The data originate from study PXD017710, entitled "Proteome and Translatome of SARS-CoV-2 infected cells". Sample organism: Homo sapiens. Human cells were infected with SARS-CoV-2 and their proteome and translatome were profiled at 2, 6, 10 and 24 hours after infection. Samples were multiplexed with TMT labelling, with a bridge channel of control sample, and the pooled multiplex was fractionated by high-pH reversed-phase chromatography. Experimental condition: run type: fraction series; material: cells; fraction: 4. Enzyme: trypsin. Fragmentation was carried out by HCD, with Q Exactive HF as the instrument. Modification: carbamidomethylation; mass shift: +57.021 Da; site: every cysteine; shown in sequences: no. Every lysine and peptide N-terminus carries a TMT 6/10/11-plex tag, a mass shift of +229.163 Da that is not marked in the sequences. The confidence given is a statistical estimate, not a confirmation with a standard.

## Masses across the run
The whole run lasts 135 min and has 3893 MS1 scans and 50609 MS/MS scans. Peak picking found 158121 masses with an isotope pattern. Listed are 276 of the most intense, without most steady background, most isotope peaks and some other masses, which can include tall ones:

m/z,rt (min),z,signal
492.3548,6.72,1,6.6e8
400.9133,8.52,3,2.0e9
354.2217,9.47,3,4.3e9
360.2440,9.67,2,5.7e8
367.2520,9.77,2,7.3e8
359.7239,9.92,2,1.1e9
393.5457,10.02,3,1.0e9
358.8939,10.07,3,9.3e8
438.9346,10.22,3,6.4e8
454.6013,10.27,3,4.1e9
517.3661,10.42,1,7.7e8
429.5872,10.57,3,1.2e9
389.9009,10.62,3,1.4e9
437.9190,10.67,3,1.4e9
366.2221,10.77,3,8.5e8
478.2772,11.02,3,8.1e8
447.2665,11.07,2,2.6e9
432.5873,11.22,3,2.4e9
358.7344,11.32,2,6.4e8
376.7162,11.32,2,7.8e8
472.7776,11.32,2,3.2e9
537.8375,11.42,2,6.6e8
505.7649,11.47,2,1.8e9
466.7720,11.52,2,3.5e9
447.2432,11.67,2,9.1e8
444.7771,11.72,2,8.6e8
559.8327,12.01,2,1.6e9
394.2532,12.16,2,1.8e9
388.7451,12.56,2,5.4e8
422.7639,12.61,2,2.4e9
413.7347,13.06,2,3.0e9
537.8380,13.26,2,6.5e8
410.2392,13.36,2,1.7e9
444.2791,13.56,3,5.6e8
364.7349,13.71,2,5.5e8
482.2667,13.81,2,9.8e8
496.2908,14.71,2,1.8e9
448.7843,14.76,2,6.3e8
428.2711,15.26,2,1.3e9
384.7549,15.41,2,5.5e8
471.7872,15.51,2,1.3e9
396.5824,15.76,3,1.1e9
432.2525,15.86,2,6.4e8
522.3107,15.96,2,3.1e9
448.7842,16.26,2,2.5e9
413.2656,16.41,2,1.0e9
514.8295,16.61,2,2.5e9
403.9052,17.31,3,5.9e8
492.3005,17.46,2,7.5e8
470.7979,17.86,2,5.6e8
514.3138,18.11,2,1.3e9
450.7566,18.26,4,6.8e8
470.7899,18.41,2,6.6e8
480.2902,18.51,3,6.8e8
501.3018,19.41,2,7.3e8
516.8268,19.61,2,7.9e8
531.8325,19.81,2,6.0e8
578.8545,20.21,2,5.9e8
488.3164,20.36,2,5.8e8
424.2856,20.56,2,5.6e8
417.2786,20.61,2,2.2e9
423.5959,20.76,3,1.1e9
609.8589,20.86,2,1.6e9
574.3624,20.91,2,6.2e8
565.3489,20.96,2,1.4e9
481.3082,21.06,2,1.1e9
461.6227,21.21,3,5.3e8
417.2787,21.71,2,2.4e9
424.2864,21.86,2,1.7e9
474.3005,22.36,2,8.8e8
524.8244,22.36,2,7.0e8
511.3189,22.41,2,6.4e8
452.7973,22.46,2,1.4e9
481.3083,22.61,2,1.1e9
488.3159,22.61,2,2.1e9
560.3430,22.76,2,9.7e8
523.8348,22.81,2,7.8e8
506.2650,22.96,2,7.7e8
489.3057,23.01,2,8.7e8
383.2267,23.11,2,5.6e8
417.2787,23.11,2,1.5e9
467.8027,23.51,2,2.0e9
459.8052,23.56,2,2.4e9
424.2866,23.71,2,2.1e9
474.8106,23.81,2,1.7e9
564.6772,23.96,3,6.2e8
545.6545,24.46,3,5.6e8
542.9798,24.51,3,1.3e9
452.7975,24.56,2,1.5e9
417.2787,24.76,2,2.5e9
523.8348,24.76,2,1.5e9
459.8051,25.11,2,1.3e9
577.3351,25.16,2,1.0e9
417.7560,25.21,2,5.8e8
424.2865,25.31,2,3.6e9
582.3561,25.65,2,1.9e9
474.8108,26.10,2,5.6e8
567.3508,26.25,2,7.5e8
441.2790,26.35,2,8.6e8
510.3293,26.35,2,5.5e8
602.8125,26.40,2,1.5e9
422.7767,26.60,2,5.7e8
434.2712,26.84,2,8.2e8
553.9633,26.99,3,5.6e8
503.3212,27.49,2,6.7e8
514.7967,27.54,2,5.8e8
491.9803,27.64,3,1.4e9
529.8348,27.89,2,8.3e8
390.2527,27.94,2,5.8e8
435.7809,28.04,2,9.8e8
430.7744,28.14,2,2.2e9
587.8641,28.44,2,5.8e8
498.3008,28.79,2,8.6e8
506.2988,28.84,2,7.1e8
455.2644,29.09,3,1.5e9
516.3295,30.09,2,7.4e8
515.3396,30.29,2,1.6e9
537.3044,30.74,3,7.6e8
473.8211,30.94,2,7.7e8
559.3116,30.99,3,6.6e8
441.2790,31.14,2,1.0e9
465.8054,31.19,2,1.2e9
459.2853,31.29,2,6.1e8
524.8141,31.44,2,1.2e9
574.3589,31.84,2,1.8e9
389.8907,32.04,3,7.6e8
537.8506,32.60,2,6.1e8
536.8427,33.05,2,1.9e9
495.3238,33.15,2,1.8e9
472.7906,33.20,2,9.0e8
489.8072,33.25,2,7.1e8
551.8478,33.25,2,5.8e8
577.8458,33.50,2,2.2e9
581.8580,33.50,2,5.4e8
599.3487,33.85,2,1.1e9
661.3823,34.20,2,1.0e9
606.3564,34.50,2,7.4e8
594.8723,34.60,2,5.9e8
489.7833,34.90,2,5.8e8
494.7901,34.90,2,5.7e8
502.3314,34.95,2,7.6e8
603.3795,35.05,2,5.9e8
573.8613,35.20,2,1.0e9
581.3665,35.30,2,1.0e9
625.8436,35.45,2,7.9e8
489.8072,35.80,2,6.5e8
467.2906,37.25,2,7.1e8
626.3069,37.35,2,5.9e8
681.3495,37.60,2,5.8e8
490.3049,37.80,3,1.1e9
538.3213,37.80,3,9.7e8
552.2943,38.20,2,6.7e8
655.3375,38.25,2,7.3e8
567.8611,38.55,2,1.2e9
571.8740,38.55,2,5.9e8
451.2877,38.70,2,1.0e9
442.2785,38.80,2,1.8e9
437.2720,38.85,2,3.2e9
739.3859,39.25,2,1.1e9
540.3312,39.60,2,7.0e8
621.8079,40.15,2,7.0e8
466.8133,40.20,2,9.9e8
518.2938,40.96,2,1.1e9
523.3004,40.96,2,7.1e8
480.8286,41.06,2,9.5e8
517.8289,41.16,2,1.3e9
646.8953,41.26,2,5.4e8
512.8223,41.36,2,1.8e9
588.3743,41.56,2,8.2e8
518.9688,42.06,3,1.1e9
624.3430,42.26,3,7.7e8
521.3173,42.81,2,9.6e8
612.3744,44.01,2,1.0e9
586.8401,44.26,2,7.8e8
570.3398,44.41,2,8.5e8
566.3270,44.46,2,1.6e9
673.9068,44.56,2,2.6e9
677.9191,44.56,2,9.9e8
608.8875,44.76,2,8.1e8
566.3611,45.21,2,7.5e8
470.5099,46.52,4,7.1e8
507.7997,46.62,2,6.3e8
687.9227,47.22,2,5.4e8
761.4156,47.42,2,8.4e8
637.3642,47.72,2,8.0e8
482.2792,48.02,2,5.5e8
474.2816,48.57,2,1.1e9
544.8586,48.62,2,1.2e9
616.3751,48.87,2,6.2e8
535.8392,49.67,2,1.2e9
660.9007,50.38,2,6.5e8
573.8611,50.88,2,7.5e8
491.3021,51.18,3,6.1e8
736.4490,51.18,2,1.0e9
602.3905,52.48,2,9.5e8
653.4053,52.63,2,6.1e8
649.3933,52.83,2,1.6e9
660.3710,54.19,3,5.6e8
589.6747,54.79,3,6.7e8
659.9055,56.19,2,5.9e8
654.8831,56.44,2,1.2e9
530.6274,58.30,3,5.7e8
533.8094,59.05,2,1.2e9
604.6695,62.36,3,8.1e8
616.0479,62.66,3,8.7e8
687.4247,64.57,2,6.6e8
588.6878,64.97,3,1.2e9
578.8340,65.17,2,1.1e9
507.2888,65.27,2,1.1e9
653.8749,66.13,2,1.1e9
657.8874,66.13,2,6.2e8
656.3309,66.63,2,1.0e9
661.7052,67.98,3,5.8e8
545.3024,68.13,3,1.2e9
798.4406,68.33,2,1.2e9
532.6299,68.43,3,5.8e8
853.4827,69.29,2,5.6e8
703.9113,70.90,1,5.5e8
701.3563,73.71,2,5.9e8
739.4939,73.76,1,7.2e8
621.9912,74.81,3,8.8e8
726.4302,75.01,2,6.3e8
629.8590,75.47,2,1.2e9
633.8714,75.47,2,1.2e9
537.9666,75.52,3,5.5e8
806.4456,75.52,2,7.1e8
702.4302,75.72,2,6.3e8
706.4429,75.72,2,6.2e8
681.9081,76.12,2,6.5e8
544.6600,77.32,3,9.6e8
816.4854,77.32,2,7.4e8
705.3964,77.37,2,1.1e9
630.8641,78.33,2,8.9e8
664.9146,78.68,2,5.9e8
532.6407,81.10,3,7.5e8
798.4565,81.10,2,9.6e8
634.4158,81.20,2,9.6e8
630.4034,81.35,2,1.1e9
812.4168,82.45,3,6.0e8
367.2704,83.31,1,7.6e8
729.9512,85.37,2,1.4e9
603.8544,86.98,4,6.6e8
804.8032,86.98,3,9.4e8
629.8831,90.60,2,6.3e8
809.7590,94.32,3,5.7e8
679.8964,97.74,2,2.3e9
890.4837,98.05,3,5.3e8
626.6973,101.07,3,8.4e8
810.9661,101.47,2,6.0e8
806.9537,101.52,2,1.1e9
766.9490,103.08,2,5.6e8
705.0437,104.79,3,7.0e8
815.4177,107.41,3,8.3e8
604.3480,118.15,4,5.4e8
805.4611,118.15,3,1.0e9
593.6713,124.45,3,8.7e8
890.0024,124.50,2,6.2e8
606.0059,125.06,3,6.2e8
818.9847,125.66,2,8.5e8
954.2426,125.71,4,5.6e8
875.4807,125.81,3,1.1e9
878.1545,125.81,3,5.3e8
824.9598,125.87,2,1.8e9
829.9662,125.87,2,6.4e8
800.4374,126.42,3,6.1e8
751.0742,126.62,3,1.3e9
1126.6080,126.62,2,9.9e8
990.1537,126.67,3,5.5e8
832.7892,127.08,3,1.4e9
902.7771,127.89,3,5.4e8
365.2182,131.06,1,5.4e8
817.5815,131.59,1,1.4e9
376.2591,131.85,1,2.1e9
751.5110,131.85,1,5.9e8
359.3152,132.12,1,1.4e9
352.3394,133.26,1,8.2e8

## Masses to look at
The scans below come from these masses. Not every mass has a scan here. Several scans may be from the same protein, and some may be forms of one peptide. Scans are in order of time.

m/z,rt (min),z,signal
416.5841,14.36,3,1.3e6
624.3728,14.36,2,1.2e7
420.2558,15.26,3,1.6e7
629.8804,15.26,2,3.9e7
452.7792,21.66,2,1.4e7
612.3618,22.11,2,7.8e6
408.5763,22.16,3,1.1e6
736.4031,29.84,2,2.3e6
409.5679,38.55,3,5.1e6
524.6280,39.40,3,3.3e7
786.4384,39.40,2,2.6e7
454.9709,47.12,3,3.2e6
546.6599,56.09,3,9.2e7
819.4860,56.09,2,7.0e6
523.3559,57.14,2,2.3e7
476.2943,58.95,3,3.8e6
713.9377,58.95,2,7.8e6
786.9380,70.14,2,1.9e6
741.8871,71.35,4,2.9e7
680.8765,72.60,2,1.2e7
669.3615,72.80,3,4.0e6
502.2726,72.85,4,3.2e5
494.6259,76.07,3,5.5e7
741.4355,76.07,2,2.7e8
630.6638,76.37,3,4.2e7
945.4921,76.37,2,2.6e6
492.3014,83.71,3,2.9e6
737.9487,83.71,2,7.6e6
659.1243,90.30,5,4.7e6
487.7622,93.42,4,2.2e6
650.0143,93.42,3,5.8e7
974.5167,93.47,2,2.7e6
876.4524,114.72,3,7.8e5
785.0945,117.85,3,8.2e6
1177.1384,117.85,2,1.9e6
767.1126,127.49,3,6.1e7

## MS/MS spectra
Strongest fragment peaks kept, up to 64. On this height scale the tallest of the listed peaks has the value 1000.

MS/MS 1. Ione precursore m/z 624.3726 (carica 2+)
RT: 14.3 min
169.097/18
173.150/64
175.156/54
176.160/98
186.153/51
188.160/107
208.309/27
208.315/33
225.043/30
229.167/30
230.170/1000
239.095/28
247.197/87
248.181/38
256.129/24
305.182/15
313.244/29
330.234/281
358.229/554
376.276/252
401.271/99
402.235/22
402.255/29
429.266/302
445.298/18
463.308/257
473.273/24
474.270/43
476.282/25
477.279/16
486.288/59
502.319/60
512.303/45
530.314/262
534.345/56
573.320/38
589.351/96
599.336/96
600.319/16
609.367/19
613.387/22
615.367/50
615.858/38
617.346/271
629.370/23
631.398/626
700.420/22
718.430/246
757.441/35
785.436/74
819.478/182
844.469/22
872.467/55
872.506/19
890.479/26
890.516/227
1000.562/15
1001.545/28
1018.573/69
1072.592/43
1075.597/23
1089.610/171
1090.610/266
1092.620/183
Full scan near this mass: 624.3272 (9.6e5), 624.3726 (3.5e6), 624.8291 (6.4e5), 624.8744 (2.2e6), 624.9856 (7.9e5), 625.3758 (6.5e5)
Best candidate: QATSPASK, secure
Fragment matches:
169.097  internal PA
230.170  whole tag
256.129  internal SPA
330.234  a(1)
358.229  b(1)
376.276  y(1)
401.271  a(2)
429.266  b(2)
445.298  y(2)-H2O
463.308  y(2)
502.319  a(3)
512.303  b(3)-H2O
530.314  b(3)
534.345  y(3)
589.351  a(4)
599.336  b(4)-H2O
600.319  b(4)-NH3
613.387  y(4)-H2O
615.367  precursor-H2O++
615.858  precursor-NH3++
617.346  b(4)
631.398  y(4)
700.420  y(5)-H2O
718.430  y(5)
757.441  a(6)
785.436  b(6)
819.478  y(6)
844.469  a(7)
872.467  b(7)
872.506  y(7)-H2O
890.516  y(7)

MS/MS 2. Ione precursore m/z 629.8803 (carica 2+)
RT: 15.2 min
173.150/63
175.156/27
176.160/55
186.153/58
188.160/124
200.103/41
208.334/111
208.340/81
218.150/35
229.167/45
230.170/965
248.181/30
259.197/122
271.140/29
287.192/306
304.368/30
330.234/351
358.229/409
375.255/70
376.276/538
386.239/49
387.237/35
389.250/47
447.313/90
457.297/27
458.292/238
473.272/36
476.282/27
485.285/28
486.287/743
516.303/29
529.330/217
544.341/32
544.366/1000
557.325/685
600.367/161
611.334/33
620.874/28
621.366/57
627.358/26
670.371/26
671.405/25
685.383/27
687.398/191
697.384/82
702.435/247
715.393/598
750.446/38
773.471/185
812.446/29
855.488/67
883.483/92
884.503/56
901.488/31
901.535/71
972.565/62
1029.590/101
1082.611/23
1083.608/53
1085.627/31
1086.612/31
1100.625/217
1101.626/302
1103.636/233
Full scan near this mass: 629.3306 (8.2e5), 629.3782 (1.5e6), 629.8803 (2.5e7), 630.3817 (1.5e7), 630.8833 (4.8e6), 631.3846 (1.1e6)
Best candidate: GAQAASPAK, secure
Fragment matches:
200.103  internal AQ
230.170  whole tag
259.197  a(1)
271.140  internal AQA
287.192  b(1)
330.234  a(2)
358.229  b(2)
376.276  y(1)
387.237  y(6)++
447.313  y(2)
458.292  a(3)
486.287  b(3)
529.330  a(4)
544.366  y(3)
557.325  b(4)
611.334  b(5)-NH3
620.874  precursor-H2O++
621.366  precursor-NH3++
687.398  a(6)
697.384  b(6)-H2O
702.435  y(5)
715.393  b(6)
773.471  y(6)
812.446  b(7)
855.488  a(8)
883.483  b(8)
884.503  y(7)-NH3
901.535  y(7)
972.565  y(8)

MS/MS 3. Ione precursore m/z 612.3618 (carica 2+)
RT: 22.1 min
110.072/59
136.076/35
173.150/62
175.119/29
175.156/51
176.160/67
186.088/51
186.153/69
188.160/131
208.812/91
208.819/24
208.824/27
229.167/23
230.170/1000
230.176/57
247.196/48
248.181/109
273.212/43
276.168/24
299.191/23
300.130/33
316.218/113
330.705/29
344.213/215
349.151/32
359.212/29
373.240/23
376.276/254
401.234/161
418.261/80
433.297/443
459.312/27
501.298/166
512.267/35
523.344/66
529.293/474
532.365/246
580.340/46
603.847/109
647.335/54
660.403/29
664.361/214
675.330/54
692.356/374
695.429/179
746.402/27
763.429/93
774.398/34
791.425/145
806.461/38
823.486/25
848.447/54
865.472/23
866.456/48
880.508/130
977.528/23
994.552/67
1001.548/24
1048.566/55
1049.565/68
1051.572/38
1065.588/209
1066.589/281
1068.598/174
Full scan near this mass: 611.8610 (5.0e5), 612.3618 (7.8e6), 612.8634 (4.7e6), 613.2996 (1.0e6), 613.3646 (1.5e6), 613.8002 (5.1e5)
Best candidate: NGQYVGK, secure
Fragment matches:
136.076  Imm-Y
186.088  internal GQ
230.170  whole tag
316.218  a(1)
344.213  b(1)
349.151  internal GQY
373.240  a(2)
376.276  y(1)
401.234  b(2)
433.297  y(2)
501.298  a(3)
512.267  b(3)-NH3
529.293  b(3)
532.365  y(3)
603.847  precursor-NH3++
664.361  a(4)
675.330  b(4)-NH3
692.356  b(4)
695.429  y(4)
763.429  a(5)
774.398  b(5)-NH3
791.425  b(5)
806.461  y(5)-NH3
823.486  y(5)
848.447  b(6)
880.508  y(6)

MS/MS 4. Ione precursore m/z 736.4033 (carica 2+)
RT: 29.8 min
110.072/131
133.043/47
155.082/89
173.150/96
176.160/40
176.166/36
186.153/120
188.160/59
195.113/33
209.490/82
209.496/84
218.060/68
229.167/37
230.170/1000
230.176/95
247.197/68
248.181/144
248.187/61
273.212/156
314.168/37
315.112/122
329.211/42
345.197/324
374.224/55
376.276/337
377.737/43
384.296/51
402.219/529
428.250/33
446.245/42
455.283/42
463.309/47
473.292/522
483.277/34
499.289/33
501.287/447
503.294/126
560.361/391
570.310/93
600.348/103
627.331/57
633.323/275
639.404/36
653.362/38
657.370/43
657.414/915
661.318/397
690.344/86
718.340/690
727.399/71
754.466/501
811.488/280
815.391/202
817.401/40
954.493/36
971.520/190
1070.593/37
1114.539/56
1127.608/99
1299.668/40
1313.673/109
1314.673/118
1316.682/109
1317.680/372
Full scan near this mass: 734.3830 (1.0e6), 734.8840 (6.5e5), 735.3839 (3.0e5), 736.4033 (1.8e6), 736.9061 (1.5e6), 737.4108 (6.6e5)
Best candidate: DGVCGPPPSK, secure
Fragment matches:
133.043  Imm-C(cam)
155.082  internal GP
195.113  internal PP
218.060  internal CG
230.170  whole tag
315.112  internal CGP
345.197  b(1)
374.224  a(2)
376.276  y(1)
377.737  y(5)++
402.219  b(2)
463.309  y(2)
473.292  a(3)
483.277  b(3)-H2O
501.287  b(3)
560.361  y(3)
633.323  a(4)
639.404  y(4)-H2O
657.414  y(4)
661.318  b(4)
690.344  a(5)
718.340  b(5)
727.399  precursor-H2O++
754.466  y(5)
811.488  y(6)
815.391  b(6)
954.493  y(7)-NH3
971.520  y(7)
1070.593  y(8)
1127.608  y(9)

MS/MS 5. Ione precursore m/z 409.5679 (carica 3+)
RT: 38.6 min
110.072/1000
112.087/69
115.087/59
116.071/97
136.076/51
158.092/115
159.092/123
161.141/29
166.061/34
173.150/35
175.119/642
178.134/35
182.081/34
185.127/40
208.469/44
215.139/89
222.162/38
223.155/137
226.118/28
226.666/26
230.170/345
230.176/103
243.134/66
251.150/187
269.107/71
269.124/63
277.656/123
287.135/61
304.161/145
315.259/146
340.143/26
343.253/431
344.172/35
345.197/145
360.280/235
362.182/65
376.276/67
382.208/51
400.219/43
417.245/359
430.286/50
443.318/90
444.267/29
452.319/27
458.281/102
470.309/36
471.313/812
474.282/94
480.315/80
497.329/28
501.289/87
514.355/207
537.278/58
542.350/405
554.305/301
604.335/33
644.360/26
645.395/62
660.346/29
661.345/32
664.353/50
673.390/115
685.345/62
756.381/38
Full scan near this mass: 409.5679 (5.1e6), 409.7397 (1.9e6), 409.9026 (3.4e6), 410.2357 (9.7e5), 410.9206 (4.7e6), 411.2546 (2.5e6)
Best candidate: LQAMHLER, secure
Fragment matches:
110.072  Imm-H
112.087  Imm-R-NH3
158.092  y(1)-NH3
175.119  y(1)
215.139  internal LE-CO
223.155  internal HL-CO
230.170  whole tag
243.134  internal LE
251.150  internal HL
269.107  internal MH
277.656  y(4)++
287.135  y(2)-NH3
304.161  y(2)
315.259  a(1)
340.143  internal AMH
343.253  b(1)
400.219  y(3)-NH3
417.245  y(3)
443.318  a(2)
471.313  b(2)
514.355  a(3)
537.278  y(4)-NH3
542.350  b(3)
554.305  y(4)
645.395  a(4)
673.390  b(4)
685.345  y(5)
756.381  y(6)

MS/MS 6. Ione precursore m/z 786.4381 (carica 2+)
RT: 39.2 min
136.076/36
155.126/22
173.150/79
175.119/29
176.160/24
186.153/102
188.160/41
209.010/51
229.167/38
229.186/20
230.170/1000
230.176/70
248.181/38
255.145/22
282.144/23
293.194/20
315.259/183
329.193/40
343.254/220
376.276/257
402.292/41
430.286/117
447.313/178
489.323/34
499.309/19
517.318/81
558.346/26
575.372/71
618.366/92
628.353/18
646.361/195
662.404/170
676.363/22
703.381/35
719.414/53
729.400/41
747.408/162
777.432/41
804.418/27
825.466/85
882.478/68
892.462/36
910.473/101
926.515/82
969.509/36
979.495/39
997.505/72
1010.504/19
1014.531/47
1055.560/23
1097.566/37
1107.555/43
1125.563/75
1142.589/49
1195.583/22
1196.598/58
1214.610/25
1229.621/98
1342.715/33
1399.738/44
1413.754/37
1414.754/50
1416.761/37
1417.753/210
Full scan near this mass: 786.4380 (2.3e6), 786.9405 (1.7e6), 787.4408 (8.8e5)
Best candidate: LSSETYSQAK, secure
Fragment matches:
136.076  Imm-Y
230.170  whole tag
315.259  a(1)
343.254  b(1)
376.276  y(1)
402.292  a(2)
430.286  b(2)
447.313  y(2)
489.323  a(3)
499.309  b(3)-H2O
517.318  b(3)
558.346  y(3)-NH3
575.372  y(3)
618.366  a(4)
628.353  b(4)-H2O
646.361  b(4)
662.404  y(4)
719.414  a(5)
729.400  b(5)-H2O
747.408  b(5)
777.432  precursor-H2O++
825.466  y(5)
882.478  a(6)
892.462  b(6)-H2O
910.473  b(6)
926.515  y(6)
969.509  a(7)
979.495  b(7)-H2O
997.505  b(7)
1055.560  y(7)
1097.566  a(8)
1107.555  b(8)-H2O
1125.563  b(8)
1142.589  y(8)
1196.598  b(9)
1229.621  y(9)

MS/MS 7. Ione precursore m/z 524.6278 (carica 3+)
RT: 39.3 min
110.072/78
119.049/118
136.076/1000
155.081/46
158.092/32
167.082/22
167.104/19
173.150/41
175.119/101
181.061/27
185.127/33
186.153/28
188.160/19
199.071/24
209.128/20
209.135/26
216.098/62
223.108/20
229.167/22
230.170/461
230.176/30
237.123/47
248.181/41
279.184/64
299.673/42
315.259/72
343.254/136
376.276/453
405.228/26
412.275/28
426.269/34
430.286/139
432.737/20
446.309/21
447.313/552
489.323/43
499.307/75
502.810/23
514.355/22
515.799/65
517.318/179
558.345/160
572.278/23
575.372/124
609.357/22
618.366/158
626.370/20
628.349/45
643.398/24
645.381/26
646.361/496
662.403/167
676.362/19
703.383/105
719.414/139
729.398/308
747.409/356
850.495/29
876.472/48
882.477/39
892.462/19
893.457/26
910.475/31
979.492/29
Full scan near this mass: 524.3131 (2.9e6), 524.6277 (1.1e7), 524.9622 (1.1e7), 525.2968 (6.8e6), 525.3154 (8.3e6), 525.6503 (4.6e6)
The same neutral mass as scan 6, at another charge and at about the same time. The peaks in common include scan 6's b(3), b(4), b(5), b(6), y(1), y(2), y(3) and y(4).
Best candidate: LSSETYSQAK, secure
Fragment matches:
136.076  Imm-Y
216.098  internal SQ
230.170  whole tag
315.259  a(1)
343.254  b(1)
376.276  y(1)
412.275  b(2)-H2O
430.286  b(2)
447.313  y(2)
489.323  a(3)
499.307  b(3)-H2O
517.318  b(3)
558.345  y(3)-NH3
575.372  y(3)
618.366  a(4)
628.349  b(4)-H2O
645.381  y(4)-NH3
646.361  b(4)
662.403  y(4)
719.414  a(5)
729.398  b(5)-H2O
747.409  b(5)
882.477  a(6)
892.462  b(6)-H2O
910.475  b(6)
979.492  b(7)-H2O

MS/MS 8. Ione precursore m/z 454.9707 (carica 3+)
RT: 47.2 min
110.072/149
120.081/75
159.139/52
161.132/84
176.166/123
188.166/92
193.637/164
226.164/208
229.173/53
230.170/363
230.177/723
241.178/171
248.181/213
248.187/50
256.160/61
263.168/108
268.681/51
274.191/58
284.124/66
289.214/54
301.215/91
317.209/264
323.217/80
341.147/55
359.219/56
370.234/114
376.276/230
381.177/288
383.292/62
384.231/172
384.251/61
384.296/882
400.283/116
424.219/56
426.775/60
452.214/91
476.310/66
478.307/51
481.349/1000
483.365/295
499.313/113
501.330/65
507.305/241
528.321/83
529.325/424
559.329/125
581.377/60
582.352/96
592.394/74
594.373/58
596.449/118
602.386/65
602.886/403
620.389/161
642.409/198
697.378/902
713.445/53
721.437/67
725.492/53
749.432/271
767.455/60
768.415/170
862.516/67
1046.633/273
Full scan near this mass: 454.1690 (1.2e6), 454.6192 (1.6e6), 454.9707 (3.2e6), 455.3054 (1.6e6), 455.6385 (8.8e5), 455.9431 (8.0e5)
Best candidate: unknown

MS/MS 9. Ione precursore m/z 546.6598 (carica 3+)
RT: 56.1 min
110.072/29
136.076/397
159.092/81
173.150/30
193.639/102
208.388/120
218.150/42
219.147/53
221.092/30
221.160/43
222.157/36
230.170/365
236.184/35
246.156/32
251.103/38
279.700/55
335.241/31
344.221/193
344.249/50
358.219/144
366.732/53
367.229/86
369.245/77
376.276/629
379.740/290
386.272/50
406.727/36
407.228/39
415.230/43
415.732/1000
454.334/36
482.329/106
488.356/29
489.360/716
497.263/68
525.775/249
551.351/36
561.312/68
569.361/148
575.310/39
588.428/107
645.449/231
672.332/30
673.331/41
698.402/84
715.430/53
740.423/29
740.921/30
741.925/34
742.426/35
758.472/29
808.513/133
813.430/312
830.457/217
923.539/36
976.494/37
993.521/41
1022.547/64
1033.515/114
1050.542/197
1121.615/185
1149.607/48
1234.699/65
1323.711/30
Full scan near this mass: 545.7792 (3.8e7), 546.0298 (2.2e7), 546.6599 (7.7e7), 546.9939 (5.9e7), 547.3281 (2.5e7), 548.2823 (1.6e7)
Best candidate: RLSEDYGVLK, secure
Fragment matches:
136.076  Imm-Y
193.639  b(1)++
221.092  internal YG
230.170  whole tag
358.219  b(4)++
376.276  y(1)
386.272  b(1)
406.727  b(5)-H2O++
415.732  b(5)++
482.329  b(2)-NH3
489.360  y(2)
497.263  b(6)++
525.775  b(7)++
569.361  b(3)-NH3
575.310  b(8)++
588.428  y(3)
645.449  y(4)
698.402  b(4)-NH3
715.430  b(4)
808.513  y(5)
813.430  b(5)-NH3
830.457  b(5)
923.539  y(6)
976.494  b(6)-NH3
993.521  b(6)
1022.547  a(7)
1033.515  b(7)-NH3
1050.542  b(7)
1121.615  a(8)
1149.607  b(8)
1234.699  y(9)-H2O

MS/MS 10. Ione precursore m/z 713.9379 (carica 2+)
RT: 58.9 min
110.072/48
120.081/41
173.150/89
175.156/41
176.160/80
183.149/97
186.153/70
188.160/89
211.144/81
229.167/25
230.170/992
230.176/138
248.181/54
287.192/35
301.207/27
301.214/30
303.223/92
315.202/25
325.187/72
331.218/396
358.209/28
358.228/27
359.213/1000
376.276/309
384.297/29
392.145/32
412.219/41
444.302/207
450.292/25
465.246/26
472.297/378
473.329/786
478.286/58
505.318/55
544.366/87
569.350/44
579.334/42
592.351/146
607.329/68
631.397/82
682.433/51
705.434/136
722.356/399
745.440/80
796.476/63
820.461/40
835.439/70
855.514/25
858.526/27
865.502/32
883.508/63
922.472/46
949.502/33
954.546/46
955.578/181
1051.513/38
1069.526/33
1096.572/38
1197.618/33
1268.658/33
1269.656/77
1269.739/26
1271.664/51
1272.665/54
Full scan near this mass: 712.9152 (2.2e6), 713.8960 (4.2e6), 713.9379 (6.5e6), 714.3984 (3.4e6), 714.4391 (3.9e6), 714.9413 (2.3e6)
Best candidate: EIPLNSAPK, secure
Fragment matches:
183.149  internal IP-CO
211.144  internal IP
230.170  whole tag
325.187  internal PLN
331.218  a(1)
359.213  b(1)
376.276  y(1)
412.219  internal PLNS
444.302  a(2)
472.297  b(2)
473.329  y(2)
544.366  y(3)
569.350  b(3)
631.397  y(4)
682.433  b(4)
745.440  y(5)
796.476  b(5)
855.514  a(6)
858.526  y(6)
865.502  b(6)-H2O
883.508  b(6)
954.546  b(7)
955.578  y(7)

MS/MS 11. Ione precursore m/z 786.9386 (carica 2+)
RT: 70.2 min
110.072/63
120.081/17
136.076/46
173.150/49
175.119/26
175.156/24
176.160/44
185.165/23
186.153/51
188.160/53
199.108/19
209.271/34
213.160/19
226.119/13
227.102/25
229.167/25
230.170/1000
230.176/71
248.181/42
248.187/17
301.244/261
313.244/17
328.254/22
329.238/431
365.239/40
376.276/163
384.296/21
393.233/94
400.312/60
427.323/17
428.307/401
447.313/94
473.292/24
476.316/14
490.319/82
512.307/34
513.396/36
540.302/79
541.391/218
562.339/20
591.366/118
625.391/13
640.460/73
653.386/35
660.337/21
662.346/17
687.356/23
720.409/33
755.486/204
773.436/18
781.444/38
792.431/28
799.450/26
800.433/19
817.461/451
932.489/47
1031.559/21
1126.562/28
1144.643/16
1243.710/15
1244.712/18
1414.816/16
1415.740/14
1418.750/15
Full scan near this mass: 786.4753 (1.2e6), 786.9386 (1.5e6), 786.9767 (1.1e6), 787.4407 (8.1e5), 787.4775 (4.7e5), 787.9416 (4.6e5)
Best candidate: YFLQTEDAK, probable
Fragment matches:
120.081  Imm-F
136.076  Imm-Y
230.170  whole tag
365.239  a(1)
376.276  y(1)
393.233  b(1)
447.313  y(2)
512.307  a(2)
540.302  b(2)
562.339  y(3)
625.391  a(3)
653.386  b(3)
781.444  b(4)
792.431  y(5)
1126.562  b(7)
Likely also present: VVIVDPETNK, 2+, precursor 786.47. Ions: b(2) 428.307, y(2) 490.319, b(3) 541.391, y(3) 591.366, b(4) 640.460, y(4) 720.409, b(5) 755.486, y(5) 817.461, y(6) 932.489, y(7) 1031.559, y(8) 1144.643, y(9) 1243.710

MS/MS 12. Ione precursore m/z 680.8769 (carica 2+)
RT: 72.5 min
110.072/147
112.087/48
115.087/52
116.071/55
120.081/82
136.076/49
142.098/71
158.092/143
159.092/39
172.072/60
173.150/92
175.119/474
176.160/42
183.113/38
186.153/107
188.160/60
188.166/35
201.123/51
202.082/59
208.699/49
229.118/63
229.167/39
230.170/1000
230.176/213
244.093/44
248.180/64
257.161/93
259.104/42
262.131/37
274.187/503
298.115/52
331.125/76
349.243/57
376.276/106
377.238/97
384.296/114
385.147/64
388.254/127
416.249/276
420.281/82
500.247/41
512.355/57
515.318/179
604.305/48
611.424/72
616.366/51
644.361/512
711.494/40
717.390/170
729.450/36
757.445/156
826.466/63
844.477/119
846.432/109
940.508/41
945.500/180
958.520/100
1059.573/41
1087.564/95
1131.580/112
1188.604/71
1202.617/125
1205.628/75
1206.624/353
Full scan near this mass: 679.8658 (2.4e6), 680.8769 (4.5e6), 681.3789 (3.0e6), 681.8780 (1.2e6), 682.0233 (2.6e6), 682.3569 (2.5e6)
Best candidate: WVEISNEVR, secure
Fragment matches:
112.087  Imm-R-NH3
158.092  y(1)-NH3
159.092  Imm-W
175.119  y(1)
183.113  internal IS-H2O
201.123  internal IS
202.082  internal SN
229.118  internal VE
230.170  whole tag
244.093  internal NE
257.161  y(2)-NH3
274.187  y(2)
331.125  internal SNE
388.254  a(1)
416.249  b(1)
500.247  y(4)-NH3
515.318  b(2)
604.305  y(5)
616.366  a(3)
644.361  b(3)
717.390  y(6)
729.450  a(4)
757.445  b(4)
826.466  b(5)-H2O
844.477  b(5)
846.432  y(7)
940.508  b(6)-H2O
945.500  y(8)
958.520  b(6)
1059.573  a(7)
1087.564  b(7)

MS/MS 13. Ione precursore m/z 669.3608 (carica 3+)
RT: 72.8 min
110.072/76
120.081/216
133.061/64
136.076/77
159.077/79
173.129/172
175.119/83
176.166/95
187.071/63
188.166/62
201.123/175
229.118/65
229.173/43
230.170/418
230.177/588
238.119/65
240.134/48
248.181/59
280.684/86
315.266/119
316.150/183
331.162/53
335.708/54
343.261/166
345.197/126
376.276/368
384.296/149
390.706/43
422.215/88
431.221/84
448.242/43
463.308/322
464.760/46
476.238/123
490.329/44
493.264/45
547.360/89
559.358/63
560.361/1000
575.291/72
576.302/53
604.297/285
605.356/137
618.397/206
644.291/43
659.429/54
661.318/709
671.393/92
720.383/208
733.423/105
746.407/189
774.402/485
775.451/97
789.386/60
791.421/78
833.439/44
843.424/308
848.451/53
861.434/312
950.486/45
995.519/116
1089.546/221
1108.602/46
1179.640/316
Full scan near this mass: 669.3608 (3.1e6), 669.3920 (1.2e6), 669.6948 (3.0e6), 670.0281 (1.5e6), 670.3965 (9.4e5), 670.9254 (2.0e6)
Best candidate: DMQGLSLDAASQPSK, secure
Fragment matches:
159.077  internal AS
173.129  internal LS-CO
187.071  internal DA
201.123  internal LS
229.118  internal LD
230.170  whole tag
280.684  y(3)++
316.150  internal SLD
335.708  y(4)-H2O++
345.197  b(1)
376.276  y(1)
448.242  a(2)
463.308  y(2)
476.238  b(2)
560.361  y(3)
576.302  a(3)
604.297  b(3)
644.291  b(4)-NH3
661.318  b(4)
671.393  y(4)-NH3
746.407  a(5)
774.402  b(5)
775.451  y(5)
833.439  a(6)
843.424  b(6)-H2O
861.434  b(6)
1089.546  b(8)

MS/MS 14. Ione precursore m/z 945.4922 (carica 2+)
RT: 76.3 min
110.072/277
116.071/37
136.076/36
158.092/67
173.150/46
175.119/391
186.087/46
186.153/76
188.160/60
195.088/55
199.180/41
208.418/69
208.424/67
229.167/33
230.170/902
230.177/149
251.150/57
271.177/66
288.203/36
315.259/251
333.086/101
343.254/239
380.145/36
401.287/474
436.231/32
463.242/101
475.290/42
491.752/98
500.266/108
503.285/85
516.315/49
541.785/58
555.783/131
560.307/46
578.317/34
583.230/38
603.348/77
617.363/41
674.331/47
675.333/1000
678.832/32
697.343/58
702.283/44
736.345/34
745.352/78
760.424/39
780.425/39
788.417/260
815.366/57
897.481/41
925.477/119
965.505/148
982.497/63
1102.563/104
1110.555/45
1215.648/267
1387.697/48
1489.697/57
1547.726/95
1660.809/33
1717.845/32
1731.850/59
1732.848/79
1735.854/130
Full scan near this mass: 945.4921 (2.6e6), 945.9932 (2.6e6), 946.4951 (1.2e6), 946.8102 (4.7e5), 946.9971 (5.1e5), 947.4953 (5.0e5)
Best candidate: ICGDIHGQYTDLLR, secure
Fragment matches:
110.072  Imm-H
136.076  Imm-Y
158.092  y(1)-NH3
175.119  y(1)
186.087  internal GQ
195.088  internal HG
230.170  whole tag
251.150  internal IH
271.177  y(2)-NH3
288.203  y(2)
315.259  a(1)
333.086  internal CGD
343.254  b(1)
380.145  internal YTD
401.287  y(3)
436.231  internal IHGQ
475.290  a(2)
491.752  b(7)++
503.285  b(2)
516.315  y(4)
555.783  b(8)++
560.307  b(3)
617.363  y(5)
675.333  b(4)
678.832  b(10)-H2O++
736.345  b(11)-H2O++
745.352  b(11)++
760.424  a(5)
780.425  y(6)
788.417  b(5)
897.481  a(6)
925.477  b(6)
965.505  y(8)
982.497  b(7)
1102.563  y(9)
1110.555  b(8)
1215.648  y(10)
1387.697  y(12)
1489.697  b(11)
1547.726  y(13)

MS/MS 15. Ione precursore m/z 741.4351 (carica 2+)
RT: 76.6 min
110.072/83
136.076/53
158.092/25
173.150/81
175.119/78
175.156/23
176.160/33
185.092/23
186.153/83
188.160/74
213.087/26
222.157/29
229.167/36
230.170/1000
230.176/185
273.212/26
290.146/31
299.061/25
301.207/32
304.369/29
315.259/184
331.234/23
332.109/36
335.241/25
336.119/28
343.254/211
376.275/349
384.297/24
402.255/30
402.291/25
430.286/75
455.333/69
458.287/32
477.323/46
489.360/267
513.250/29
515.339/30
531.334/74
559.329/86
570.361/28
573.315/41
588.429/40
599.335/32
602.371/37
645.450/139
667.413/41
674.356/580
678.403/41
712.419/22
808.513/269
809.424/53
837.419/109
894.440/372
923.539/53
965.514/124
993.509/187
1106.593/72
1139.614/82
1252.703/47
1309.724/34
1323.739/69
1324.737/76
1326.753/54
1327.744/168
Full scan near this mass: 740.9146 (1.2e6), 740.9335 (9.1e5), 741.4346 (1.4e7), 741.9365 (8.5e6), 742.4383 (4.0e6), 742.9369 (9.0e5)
Against scan 9, this peptide measures about 156.10 Da lighter. Recurring here: scan 9's y(1), y(2), y(3), y(4), y(5) and y(6). Shifted by that mass: scan 9's b(4) to 559.329 (b(3) here), b(5) to 674.356 (b(4) here), b(6) to 837.419 (b(5) here), b(7) to 894.440 (b(6) here), b(8) to 993.509 (b(7) here).
Best candidate: LSEDYGVLK, secure
Fragment matches:
136.076  Imm-Y
230.170  whole tag
315.259  a(1)
332.109  internal SED
336.119  internal DYG
343.254  b(1)
376.275  y(1)
402.291  a(2)
430.286  b(2)
489.360  y(2)
531.334  a(3)
559.329  b(3)
588.429  y(3)
645.450  y(4)
674.356  b(4)
808.513  y(5)
809.424  a(5)
837.419  b(5)
894.440  b(6)
923.539  y(6)
965.514  a(7)
993.509  b(7)
1106.593  b(8)
1139.614  y(8)

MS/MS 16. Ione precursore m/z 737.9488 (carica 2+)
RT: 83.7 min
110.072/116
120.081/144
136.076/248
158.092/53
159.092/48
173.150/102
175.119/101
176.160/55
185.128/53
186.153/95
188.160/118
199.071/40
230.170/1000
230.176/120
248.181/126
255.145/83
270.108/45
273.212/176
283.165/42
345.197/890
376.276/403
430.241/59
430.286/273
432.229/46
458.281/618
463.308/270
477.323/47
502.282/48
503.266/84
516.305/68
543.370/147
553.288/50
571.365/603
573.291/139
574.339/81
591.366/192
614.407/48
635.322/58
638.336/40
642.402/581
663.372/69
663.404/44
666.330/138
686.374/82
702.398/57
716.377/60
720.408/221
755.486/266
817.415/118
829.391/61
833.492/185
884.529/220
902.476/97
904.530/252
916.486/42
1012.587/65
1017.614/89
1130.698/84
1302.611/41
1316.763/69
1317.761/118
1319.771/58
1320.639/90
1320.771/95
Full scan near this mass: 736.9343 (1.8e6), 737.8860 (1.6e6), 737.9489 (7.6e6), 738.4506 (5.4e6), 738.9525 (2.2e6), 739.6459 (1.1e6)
Best candidate: DLLALEQSK, secure
Fragment matches:
185.128  internal LA
230.170  whole tag
345.197  b(1)
376.276  y(1)
430.286  a(2)
458.281  b(2)
463.308  y(2)
543.370  a(3)
571.365  b(3)
574.339  y(3)-NH3
591.366  y(3)
614.407  a(4)
642.402  b(4)
702.398  y(4)-H2O
720.408  y(4)
755.486  b(5)
833.492  y(5)
884.529  b(6)
904.530  y(6)
1012.587  b(7)
1017.614  y(7)
1130.698  y(8)

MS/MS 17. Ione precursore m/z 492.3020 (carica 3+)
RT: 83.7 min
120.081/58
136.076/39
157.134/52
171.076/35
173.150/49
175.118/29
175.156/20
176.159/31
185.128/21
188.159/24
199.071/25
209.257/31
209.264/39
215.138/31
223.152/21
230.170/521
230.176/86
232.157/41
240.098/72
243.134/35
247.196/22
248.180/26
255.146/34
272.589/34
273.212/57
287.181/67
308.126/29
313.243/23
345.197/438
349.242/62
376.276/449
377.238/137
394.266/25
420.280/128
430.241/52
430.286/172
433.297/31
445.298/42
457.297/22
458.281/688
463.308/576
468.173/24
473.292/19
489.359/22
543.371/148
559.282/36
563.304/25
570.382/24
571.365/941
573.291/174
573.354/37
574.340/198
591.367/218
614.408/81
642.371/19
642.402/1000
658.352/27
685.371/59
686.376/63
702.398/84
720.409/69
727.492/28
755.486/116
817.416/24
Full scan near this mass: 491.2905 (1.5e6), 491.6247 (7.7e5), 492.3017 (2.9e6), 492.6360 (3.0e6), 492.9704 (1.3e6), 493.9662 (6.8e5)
Same neutral mass as scan 16, in a different charge state and at about the same time. Shared peaks include that scan's b(2), b(3), b(4), b(5), y(1), y(2), y(3) and y(4).
Best candidate: DLLALEQSK, secure
Fragment matches:
157.134  internal LA-CO
185.128  internal LA
215.138  internal LE-CO
223.152  y(2)-H2O++
230.170  whole tag
232.157  y(2)++
243.134  internal LE
287.181  y(3)-H2O++
345.197  b(1)
376.276  y(1)
430.286  a(2)
445.298  y(2)-H2O
458.281  b(2)
463.308  y(2)
543.371  a(3)
571.365  b(3)
573.354  y(3)-H2O
574.340  y(3)-NH3
591.367  y(3)
614.408  a(4)
642.402  b(4)
702.398  y(4)-H2O
720.409  y(4)
727.492  a(5)
755.486  b(5)

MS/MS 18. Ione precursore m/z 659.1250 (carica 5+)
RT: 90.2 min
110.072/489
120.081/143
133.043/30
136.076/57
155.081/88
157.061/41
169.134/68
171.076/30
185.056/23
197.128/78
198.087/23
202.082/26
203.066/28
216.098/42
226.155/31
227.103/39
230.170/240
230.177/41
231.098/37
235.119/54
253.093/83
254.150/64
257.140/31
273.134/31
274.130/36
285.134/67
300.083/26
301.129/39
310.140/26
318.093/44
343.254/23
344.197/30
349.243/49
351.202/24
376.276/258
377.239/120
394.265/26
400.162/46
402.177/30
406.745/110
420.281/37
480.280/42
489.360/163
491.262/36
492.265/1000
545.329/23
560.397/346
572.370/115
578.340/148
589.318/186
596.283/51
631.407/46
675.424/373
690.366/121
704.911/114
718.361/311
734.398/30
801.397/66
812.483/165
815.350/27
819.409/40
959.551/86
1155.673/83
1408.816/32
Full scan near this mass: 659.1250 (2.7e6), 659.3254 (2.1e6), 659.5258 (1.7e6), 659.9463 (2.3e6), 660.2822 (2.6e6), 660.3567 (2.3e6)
Best candidate: FDPETNSDDACTYHPGVPVFHDALK with an M+1 precursor, secure
Fragment matches:
110.072  Imm-H
120.081  Imm-F
133.043  Imm-C(cam)
136.076  Imm-Y
155.081  internal PG
169.134  internal VP-CO
185.056  internal SD-H2O
197.128  internal VP
198.087  internal TN-H2O
202.082  internal NS
203.066  internal SD
216.098  internal TN
227.103  internal PE
230.170  whole tag
231.098  internal ET
235.119  internal HP
253.093  internal HD
254.150  internal PGV
257.140  internal FH-CO
273.134  internal YH-CO
285.134  internal FH
300.083  internal SDD-H2O
301.129  internal YH
318.093  internal SDD
344.197  internal PVF
349.243  a(1)
351.202  internal PGVP
376.276  y(1)
377.239  b(1)
400.162  internal FHD
402.177  internal TYH
406.745  y(5)++
480.280  y(6)++
489.360  y(2)
492.265  b(2)
560.397  y(3)
578.340  y(8)++
589.318  b(3)
596.283  internal PVFHD
675.424  y(4)
690.366  a(4)
704.911  y(11)++
718.361  b(4)
801.397  b(5)-H2O
812.483  y(5)
819.409  b(5)
959.551  y(6)
1155.673  y(8)
1408.816  y(11)

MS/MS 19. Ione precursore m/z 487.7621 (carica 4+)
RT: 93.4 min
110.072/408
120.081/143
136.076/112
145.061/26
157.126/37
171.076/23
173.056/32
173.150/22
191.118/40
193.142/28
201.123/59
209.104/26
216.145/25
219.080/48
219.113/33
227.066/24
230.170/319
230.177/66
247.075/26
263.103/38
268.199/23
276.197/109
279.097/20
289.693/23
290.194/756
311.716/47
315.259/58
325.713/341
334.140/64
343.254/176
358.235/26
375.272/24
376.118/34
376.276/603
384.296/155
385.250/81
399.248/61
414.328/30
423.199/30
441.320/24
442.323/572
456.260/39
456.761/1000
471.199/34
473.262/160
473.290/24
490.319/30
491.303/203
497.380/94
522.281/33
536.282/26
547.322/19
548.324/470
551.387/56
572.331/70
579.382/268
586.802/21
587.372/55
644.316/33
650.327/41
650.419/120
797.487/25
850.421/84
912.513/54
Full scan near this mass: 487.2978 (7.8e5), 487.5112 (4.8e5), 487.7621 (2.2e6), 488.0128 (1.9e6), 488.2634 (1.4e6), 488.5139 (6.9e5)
Best candidate: IVHAFDMEDLGDK, secure
Fragment matches:
110.072  Imm-H
120.081  Imm-F
145.061  internal GD-CO
173.056  internal GD
191.118  internal AF-CO
209.104  internal HA
219.080  internal DM-CO
219.113  internal AF
230.170  whole tag
247.075  internal DM
263.103  internal FD
290.194  b(3)++
315.259  a(1)
325.713  b(4)++
334.140  internal AFD
343.254  b(1)
376.118  internal DME
376.276  y(1)
399.248  b(5)++
414.328  a(2)
442.323  b(2)
456.761  b(6)++
471.199  internal HAFD
473.290  y(2)-H2O
491.303  y(2)
522.281  b(7)++
548.324  y(3)
551.387  a(3)
579.382  b(3)
586.802  b(8)++
644.316  b(9)++
650.419  b(4)
797.487  b(5)
912.513  b(6)

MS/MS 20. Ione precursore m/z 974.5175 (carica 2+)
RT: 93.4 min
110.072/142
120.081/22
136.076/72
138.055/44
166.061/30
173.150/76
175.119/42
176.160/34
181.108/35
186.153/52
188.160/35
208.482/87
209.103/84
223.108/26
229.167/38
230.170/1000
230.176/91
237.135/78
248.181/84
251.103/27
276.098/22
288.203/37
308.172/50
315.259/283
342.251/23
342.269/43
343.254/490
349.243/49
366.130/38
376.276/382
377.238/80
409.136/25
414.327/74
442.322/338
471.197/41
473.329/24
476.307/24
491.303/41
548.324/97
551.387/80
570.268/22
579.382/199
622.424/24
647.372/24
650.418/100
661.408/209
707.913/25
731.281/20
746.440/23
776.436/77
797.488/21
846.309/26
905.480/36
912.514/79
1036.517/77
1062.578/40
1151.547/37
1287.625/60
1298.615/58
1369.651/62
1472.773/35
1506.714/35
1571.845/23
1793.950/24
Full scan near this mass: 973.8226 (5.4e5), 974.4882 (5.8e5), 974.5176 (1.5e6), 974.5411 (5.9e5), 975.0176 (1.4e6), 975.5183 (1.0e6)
Same neutral mass as scan 19, at another charge and at about the same time. The peaks in common include scan 19's b(2), b(3), b(4), b(5), b(6), y(1), y(2) and y(3).
Best candidate: IVHAFDMEDLGDK, secure
Fragment matches:
110.072  Imm-H
120.081  Imm-F
181.108  internal HA-CO
209.103  internal HA
230.170  whole tag
237.135  internal VH
308.172  internal VHA
315.259  a(1)
343.254  b(1)
376.276  y(1)
414.327  a(2)
442.322  b(2)
471.197  internal HAFD
491.303  y(2)
548.324  y(3)
551.387  a(3)
579.382  b(3)
622.424  a(4)
650.418  b(4)
661.408  y(4)
776.436  y(5)
797.488  b(5)
905.480  y(6)
912.514  b(6)
1036.517  y(7)
1151.547  y(8)
1287.625  b(9)
1298.615  y(9)
1369.651  y(10)
1506.714  y(11)

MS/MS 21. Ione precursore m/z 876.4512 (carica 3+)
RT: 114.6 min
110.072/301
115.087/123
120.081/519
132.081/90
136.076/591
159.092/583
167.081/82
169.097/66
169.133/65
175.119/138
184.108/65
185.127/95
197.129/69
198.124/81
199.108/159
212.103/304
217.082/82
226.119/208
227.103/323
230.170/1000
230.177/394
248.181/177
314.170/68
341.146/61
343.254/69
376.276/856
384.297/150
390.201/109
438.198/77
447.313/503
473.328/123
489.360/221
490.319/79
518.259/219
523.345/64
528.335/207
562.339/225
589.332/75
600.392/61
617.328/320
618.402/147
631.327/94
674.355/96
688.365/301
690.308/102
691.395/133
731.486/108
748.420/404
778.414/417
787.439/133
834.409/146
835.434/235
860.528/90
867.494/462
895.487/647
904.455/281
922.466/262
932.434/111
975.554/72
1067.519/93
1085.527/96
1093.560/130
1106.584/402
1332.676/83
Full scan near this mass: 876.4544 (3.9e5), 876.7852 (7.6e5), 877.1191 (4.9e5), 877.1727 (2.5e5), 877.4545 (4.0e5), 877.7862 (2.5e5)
Best candidate: CQVAFSYLPQNDDELELK, secure
Fragment matches:
120.081  Imm-F
136.076  Imm-Y
230.170  whole tag
376.276  y(1)
390.201  b(1)
489.360  y(2)
518.259  b(2)
589.332  a(3)
600.392  y(3)-H2O
617.328  b(3)
618.402  y(3)
688.365  b(4)
731.486  y(4)
835.434  b(5)
860.528  y(5)
904.455  b(6)-H2O
922.466  b(6)
975.554  y(6)
1067.519  b(7)-H2O
1085.527  b(7)
1332.676  y(9)

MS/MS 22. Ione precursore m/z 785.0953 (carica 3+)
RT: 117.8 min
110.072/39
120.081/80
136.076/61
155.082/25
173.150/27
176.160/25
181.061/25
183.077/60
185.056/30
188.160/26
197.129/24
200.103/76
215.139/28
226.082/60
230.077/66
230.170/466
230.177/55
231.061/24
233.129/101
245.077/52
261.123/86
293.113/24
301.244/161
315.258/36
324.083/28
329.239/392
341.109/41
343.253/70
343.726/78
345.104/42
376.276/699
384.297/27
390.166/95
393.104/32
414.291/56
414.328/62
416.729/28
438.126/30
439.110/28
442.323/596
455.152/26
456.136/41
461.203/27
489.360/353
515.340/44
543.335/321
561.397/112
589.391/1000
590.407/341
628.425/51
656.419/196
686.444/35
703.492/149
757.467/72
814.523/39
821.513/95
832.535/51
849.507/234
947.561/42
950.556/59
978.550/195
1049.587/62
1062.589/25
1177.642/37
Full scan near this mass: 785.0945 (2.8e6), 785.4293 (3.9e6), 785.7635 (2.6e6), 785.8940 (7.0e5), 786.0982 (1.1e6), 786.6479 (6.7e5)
Best candidate: VIFPYEAQNDDELTIK, secure
Fragment matches:
120.081  Imm-F
136.076  Imm-Y
197.129  internal LT-H2O
200.103  internal AQ
215.139  internal LT
230.077  internal ND
230.170  whole tag
231.061  internal DD
233.129  internal PY-CO
245.077  internal DE
261.123  internal PY
293.113  internal YE
301.244  a(1)
329.239  b(1)
345.104  internal NDD
376.276  y(1)
390.166  internal PYE
414.328  a(2)
442.323  b(2)
461.203  internal PYEA
489.360  y(2)
561.397  a(3)
589.391  b(3)
590.407  y(3)
686.444  b(4)
703.492  y(4)
814.523  y(5)-H2O
821.513  a(5)
832.535  y(5)
849.507  b(5)
947.561  y(6)
950.556  a(6)
978.550  b(6)
1049.587  b(7)
1062.589  y(7)
1177.642  b(8)

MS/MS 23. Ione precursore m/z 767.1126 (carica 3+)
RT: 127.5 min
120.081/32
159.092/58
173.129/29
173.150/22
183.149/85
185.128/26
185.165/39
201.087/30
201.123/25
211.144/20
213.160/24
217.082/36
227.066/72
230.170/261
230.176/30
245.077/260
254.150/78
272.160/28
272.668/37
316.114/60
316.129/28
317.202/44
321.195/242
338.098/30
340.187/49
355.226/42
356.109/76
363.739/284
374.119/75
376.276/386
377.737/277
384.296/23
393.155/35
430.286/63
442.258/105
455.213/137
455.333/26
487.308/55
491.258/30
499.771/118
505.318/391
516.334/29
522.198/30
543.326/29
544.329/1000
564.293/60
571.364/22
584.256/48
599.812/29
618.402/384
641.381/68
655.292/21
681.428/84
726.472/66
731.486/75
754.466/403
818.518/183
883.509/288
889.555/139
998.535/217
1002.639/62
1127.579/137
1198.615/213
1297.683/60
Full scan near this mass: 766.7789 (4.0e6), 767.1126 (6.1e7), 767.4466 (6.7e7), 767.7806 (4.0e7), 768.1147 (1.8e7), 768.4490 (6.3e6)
Best candidate: SLNPIEDEAVIASLLEK, secure
Fragment matches:
173.129  internal SL-CO
183.149  internal PI-CO
185.128  internal IA
185.165  internal VI-CO
201.087  internal EA
201.123  internal SL
211.144  internal PI
213.160  internal VI
217.082  internal ED-CO
227.066  internal ED-H2O
230.170  whole tag
245.077  internal ED
254.150  internal IAS-H2O
272.160  internal IAS
316.114  internal DEA
317.202  b(1)
340.187  internal PIE
356.109  internal EDE-H2O
374.119  internal EDE
376.276  y(1)
430.286  b(2)
455.213  internal PIED
487.308  y(2)-H2O
505.318  y(2)
516.334  a(3)
544.329  b(3)
584.256  internal PIEDE
618.402  y(3)
641.381  b(4)
655.292  internal PIEDEA
726.472  a(5)
731.486  y(4)
754.466  b(5)
818.518  y(5)
883.509  b(6)
889.555  y(6)
998.535  b(7)
1002.639  y(7)
1127.579  b(8)
1198.615  b(9)
1297.683  b(10)

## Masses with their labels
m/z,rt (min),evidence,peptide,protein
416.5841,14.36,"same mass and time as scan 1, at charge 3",QATSPASK,UBTF
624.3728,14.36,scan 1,QATSPASK,UBTF
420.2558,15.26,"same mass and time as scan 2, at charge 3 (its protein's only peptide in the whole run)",GAQAASPAK,PTPN1 (rests on one peptide)
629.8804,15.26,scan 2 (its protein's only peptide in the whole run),GAQAASPAK,PTPN1 (rests on one peptide)
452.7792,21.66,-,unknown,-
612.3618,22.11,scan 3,NGQYVGK,PDPR
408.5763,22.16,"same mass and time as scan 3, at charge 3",NGQYVGK,PDPR
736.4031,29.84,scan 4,DGVCGPPPSK,NSUN2
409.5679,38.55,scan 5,LQAMHLER,NSUN2
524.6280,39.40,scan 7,LSSETYSQAK,NSUN2
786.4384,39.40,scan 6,LSSETYSQAK,NSUN2
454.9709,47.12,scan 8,unknown,-
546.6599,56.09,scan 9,RLSEDYGVLK,PRDX2
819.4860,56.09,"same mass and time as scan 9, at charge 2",RLSEDYGVLK,PRDX2
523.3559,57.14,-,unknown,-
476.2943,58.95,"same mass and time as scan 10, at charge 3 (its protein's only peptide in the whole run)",EIPLNSAPK,SYS1 (rests on one peptide)
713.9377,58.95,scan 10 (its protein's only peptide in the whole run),EIPLNSAPK,SYS1 (rests on one peptide)
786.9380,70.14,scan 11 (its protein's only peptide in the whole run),YFLQTEDAK,PUS7L (rests on one peptide)
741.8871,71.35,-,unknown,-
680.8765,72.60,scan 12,WVEISNEVR,UBTF
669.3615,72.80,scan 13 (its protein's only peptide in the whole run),DMQGLSLDAASQPSK,MVB12A (rests on one peptide)
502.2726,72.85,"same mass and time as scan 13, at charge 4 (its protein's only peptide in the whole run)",DMQGLSLDAASQPSK,MVB12A (rests on one peptide)
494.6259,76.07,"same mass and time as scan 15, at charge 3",LSEDYGVLK,PRDX2
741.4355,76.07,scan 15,LSEDYGVLK,PRDX2
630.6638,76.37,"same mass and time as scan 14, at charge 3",ICGDIHGQYTDLLR,PPP1CB
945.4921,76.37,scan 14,ICGDIHGQYTDLLR,PPP1CB
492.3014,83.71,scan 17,DLLALEQSK,PDPR
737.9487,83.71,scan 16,DLLALEQSK,PDPR
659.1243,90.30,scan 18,FDPETNSDDACTYHPGVPVFHDALK with an M+1 precursor,CHORDC1
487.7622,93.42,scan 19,IVHAFDMEDLGDK,CISD1
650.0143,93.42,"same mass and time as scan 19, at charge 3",IVHAFDMEDLGDK,CISD1
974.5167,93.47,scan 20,IVHAFDMEDLGDK,CISD1
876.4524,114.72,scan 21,CQVAFSYLPQNDDELELK,SH3KBP1
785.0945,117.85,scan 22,VIFPYEAQNDDELTIK,SH3KBP1
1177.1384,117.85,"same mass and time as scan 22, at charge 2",VIFPYEAQNDDELTIK,SH3KBP1
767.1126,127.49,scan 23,SLNPIEDEAVIASLLEK,NSUN2

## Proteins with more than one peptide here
- Scans 1 and 12: 2 peptides of Nucleolar transcription factor 1 (UBTF, P17480). These scans cover residues 72-80 and 386-393 of its 764 residues.
- Scans 3, 16 and 17: 2 peptides of Pyruvate dehydrogenase phosphatase regulatory subunit, mitochondrial (PDPR, Q8NCN5). These scans cover residues 491-499 and 792-798 of its 879 residues.
- Scans 4, 5, 6, 7 and 23: 4 peptides of RNA cytosine C(5)-methyltransferase NSUN2 (NSUN2, Q08J23). These scans cover residues 322-338, 401-408, 499-508 and 641-650 of its 767 residues.
- Scans 9 and 15: 2 peptides of Peroxiredoxin-2 (PRDX2, P32119). These scans cover residues 110-119 of its 198 residues.
- Scans 21 and 22: 2 peptides of SH3 domain-containing kinase-binding protein 1 (SH3KBP1, Q96B97). These scans cover residues 103-120 and 274-289 of its 665 residues.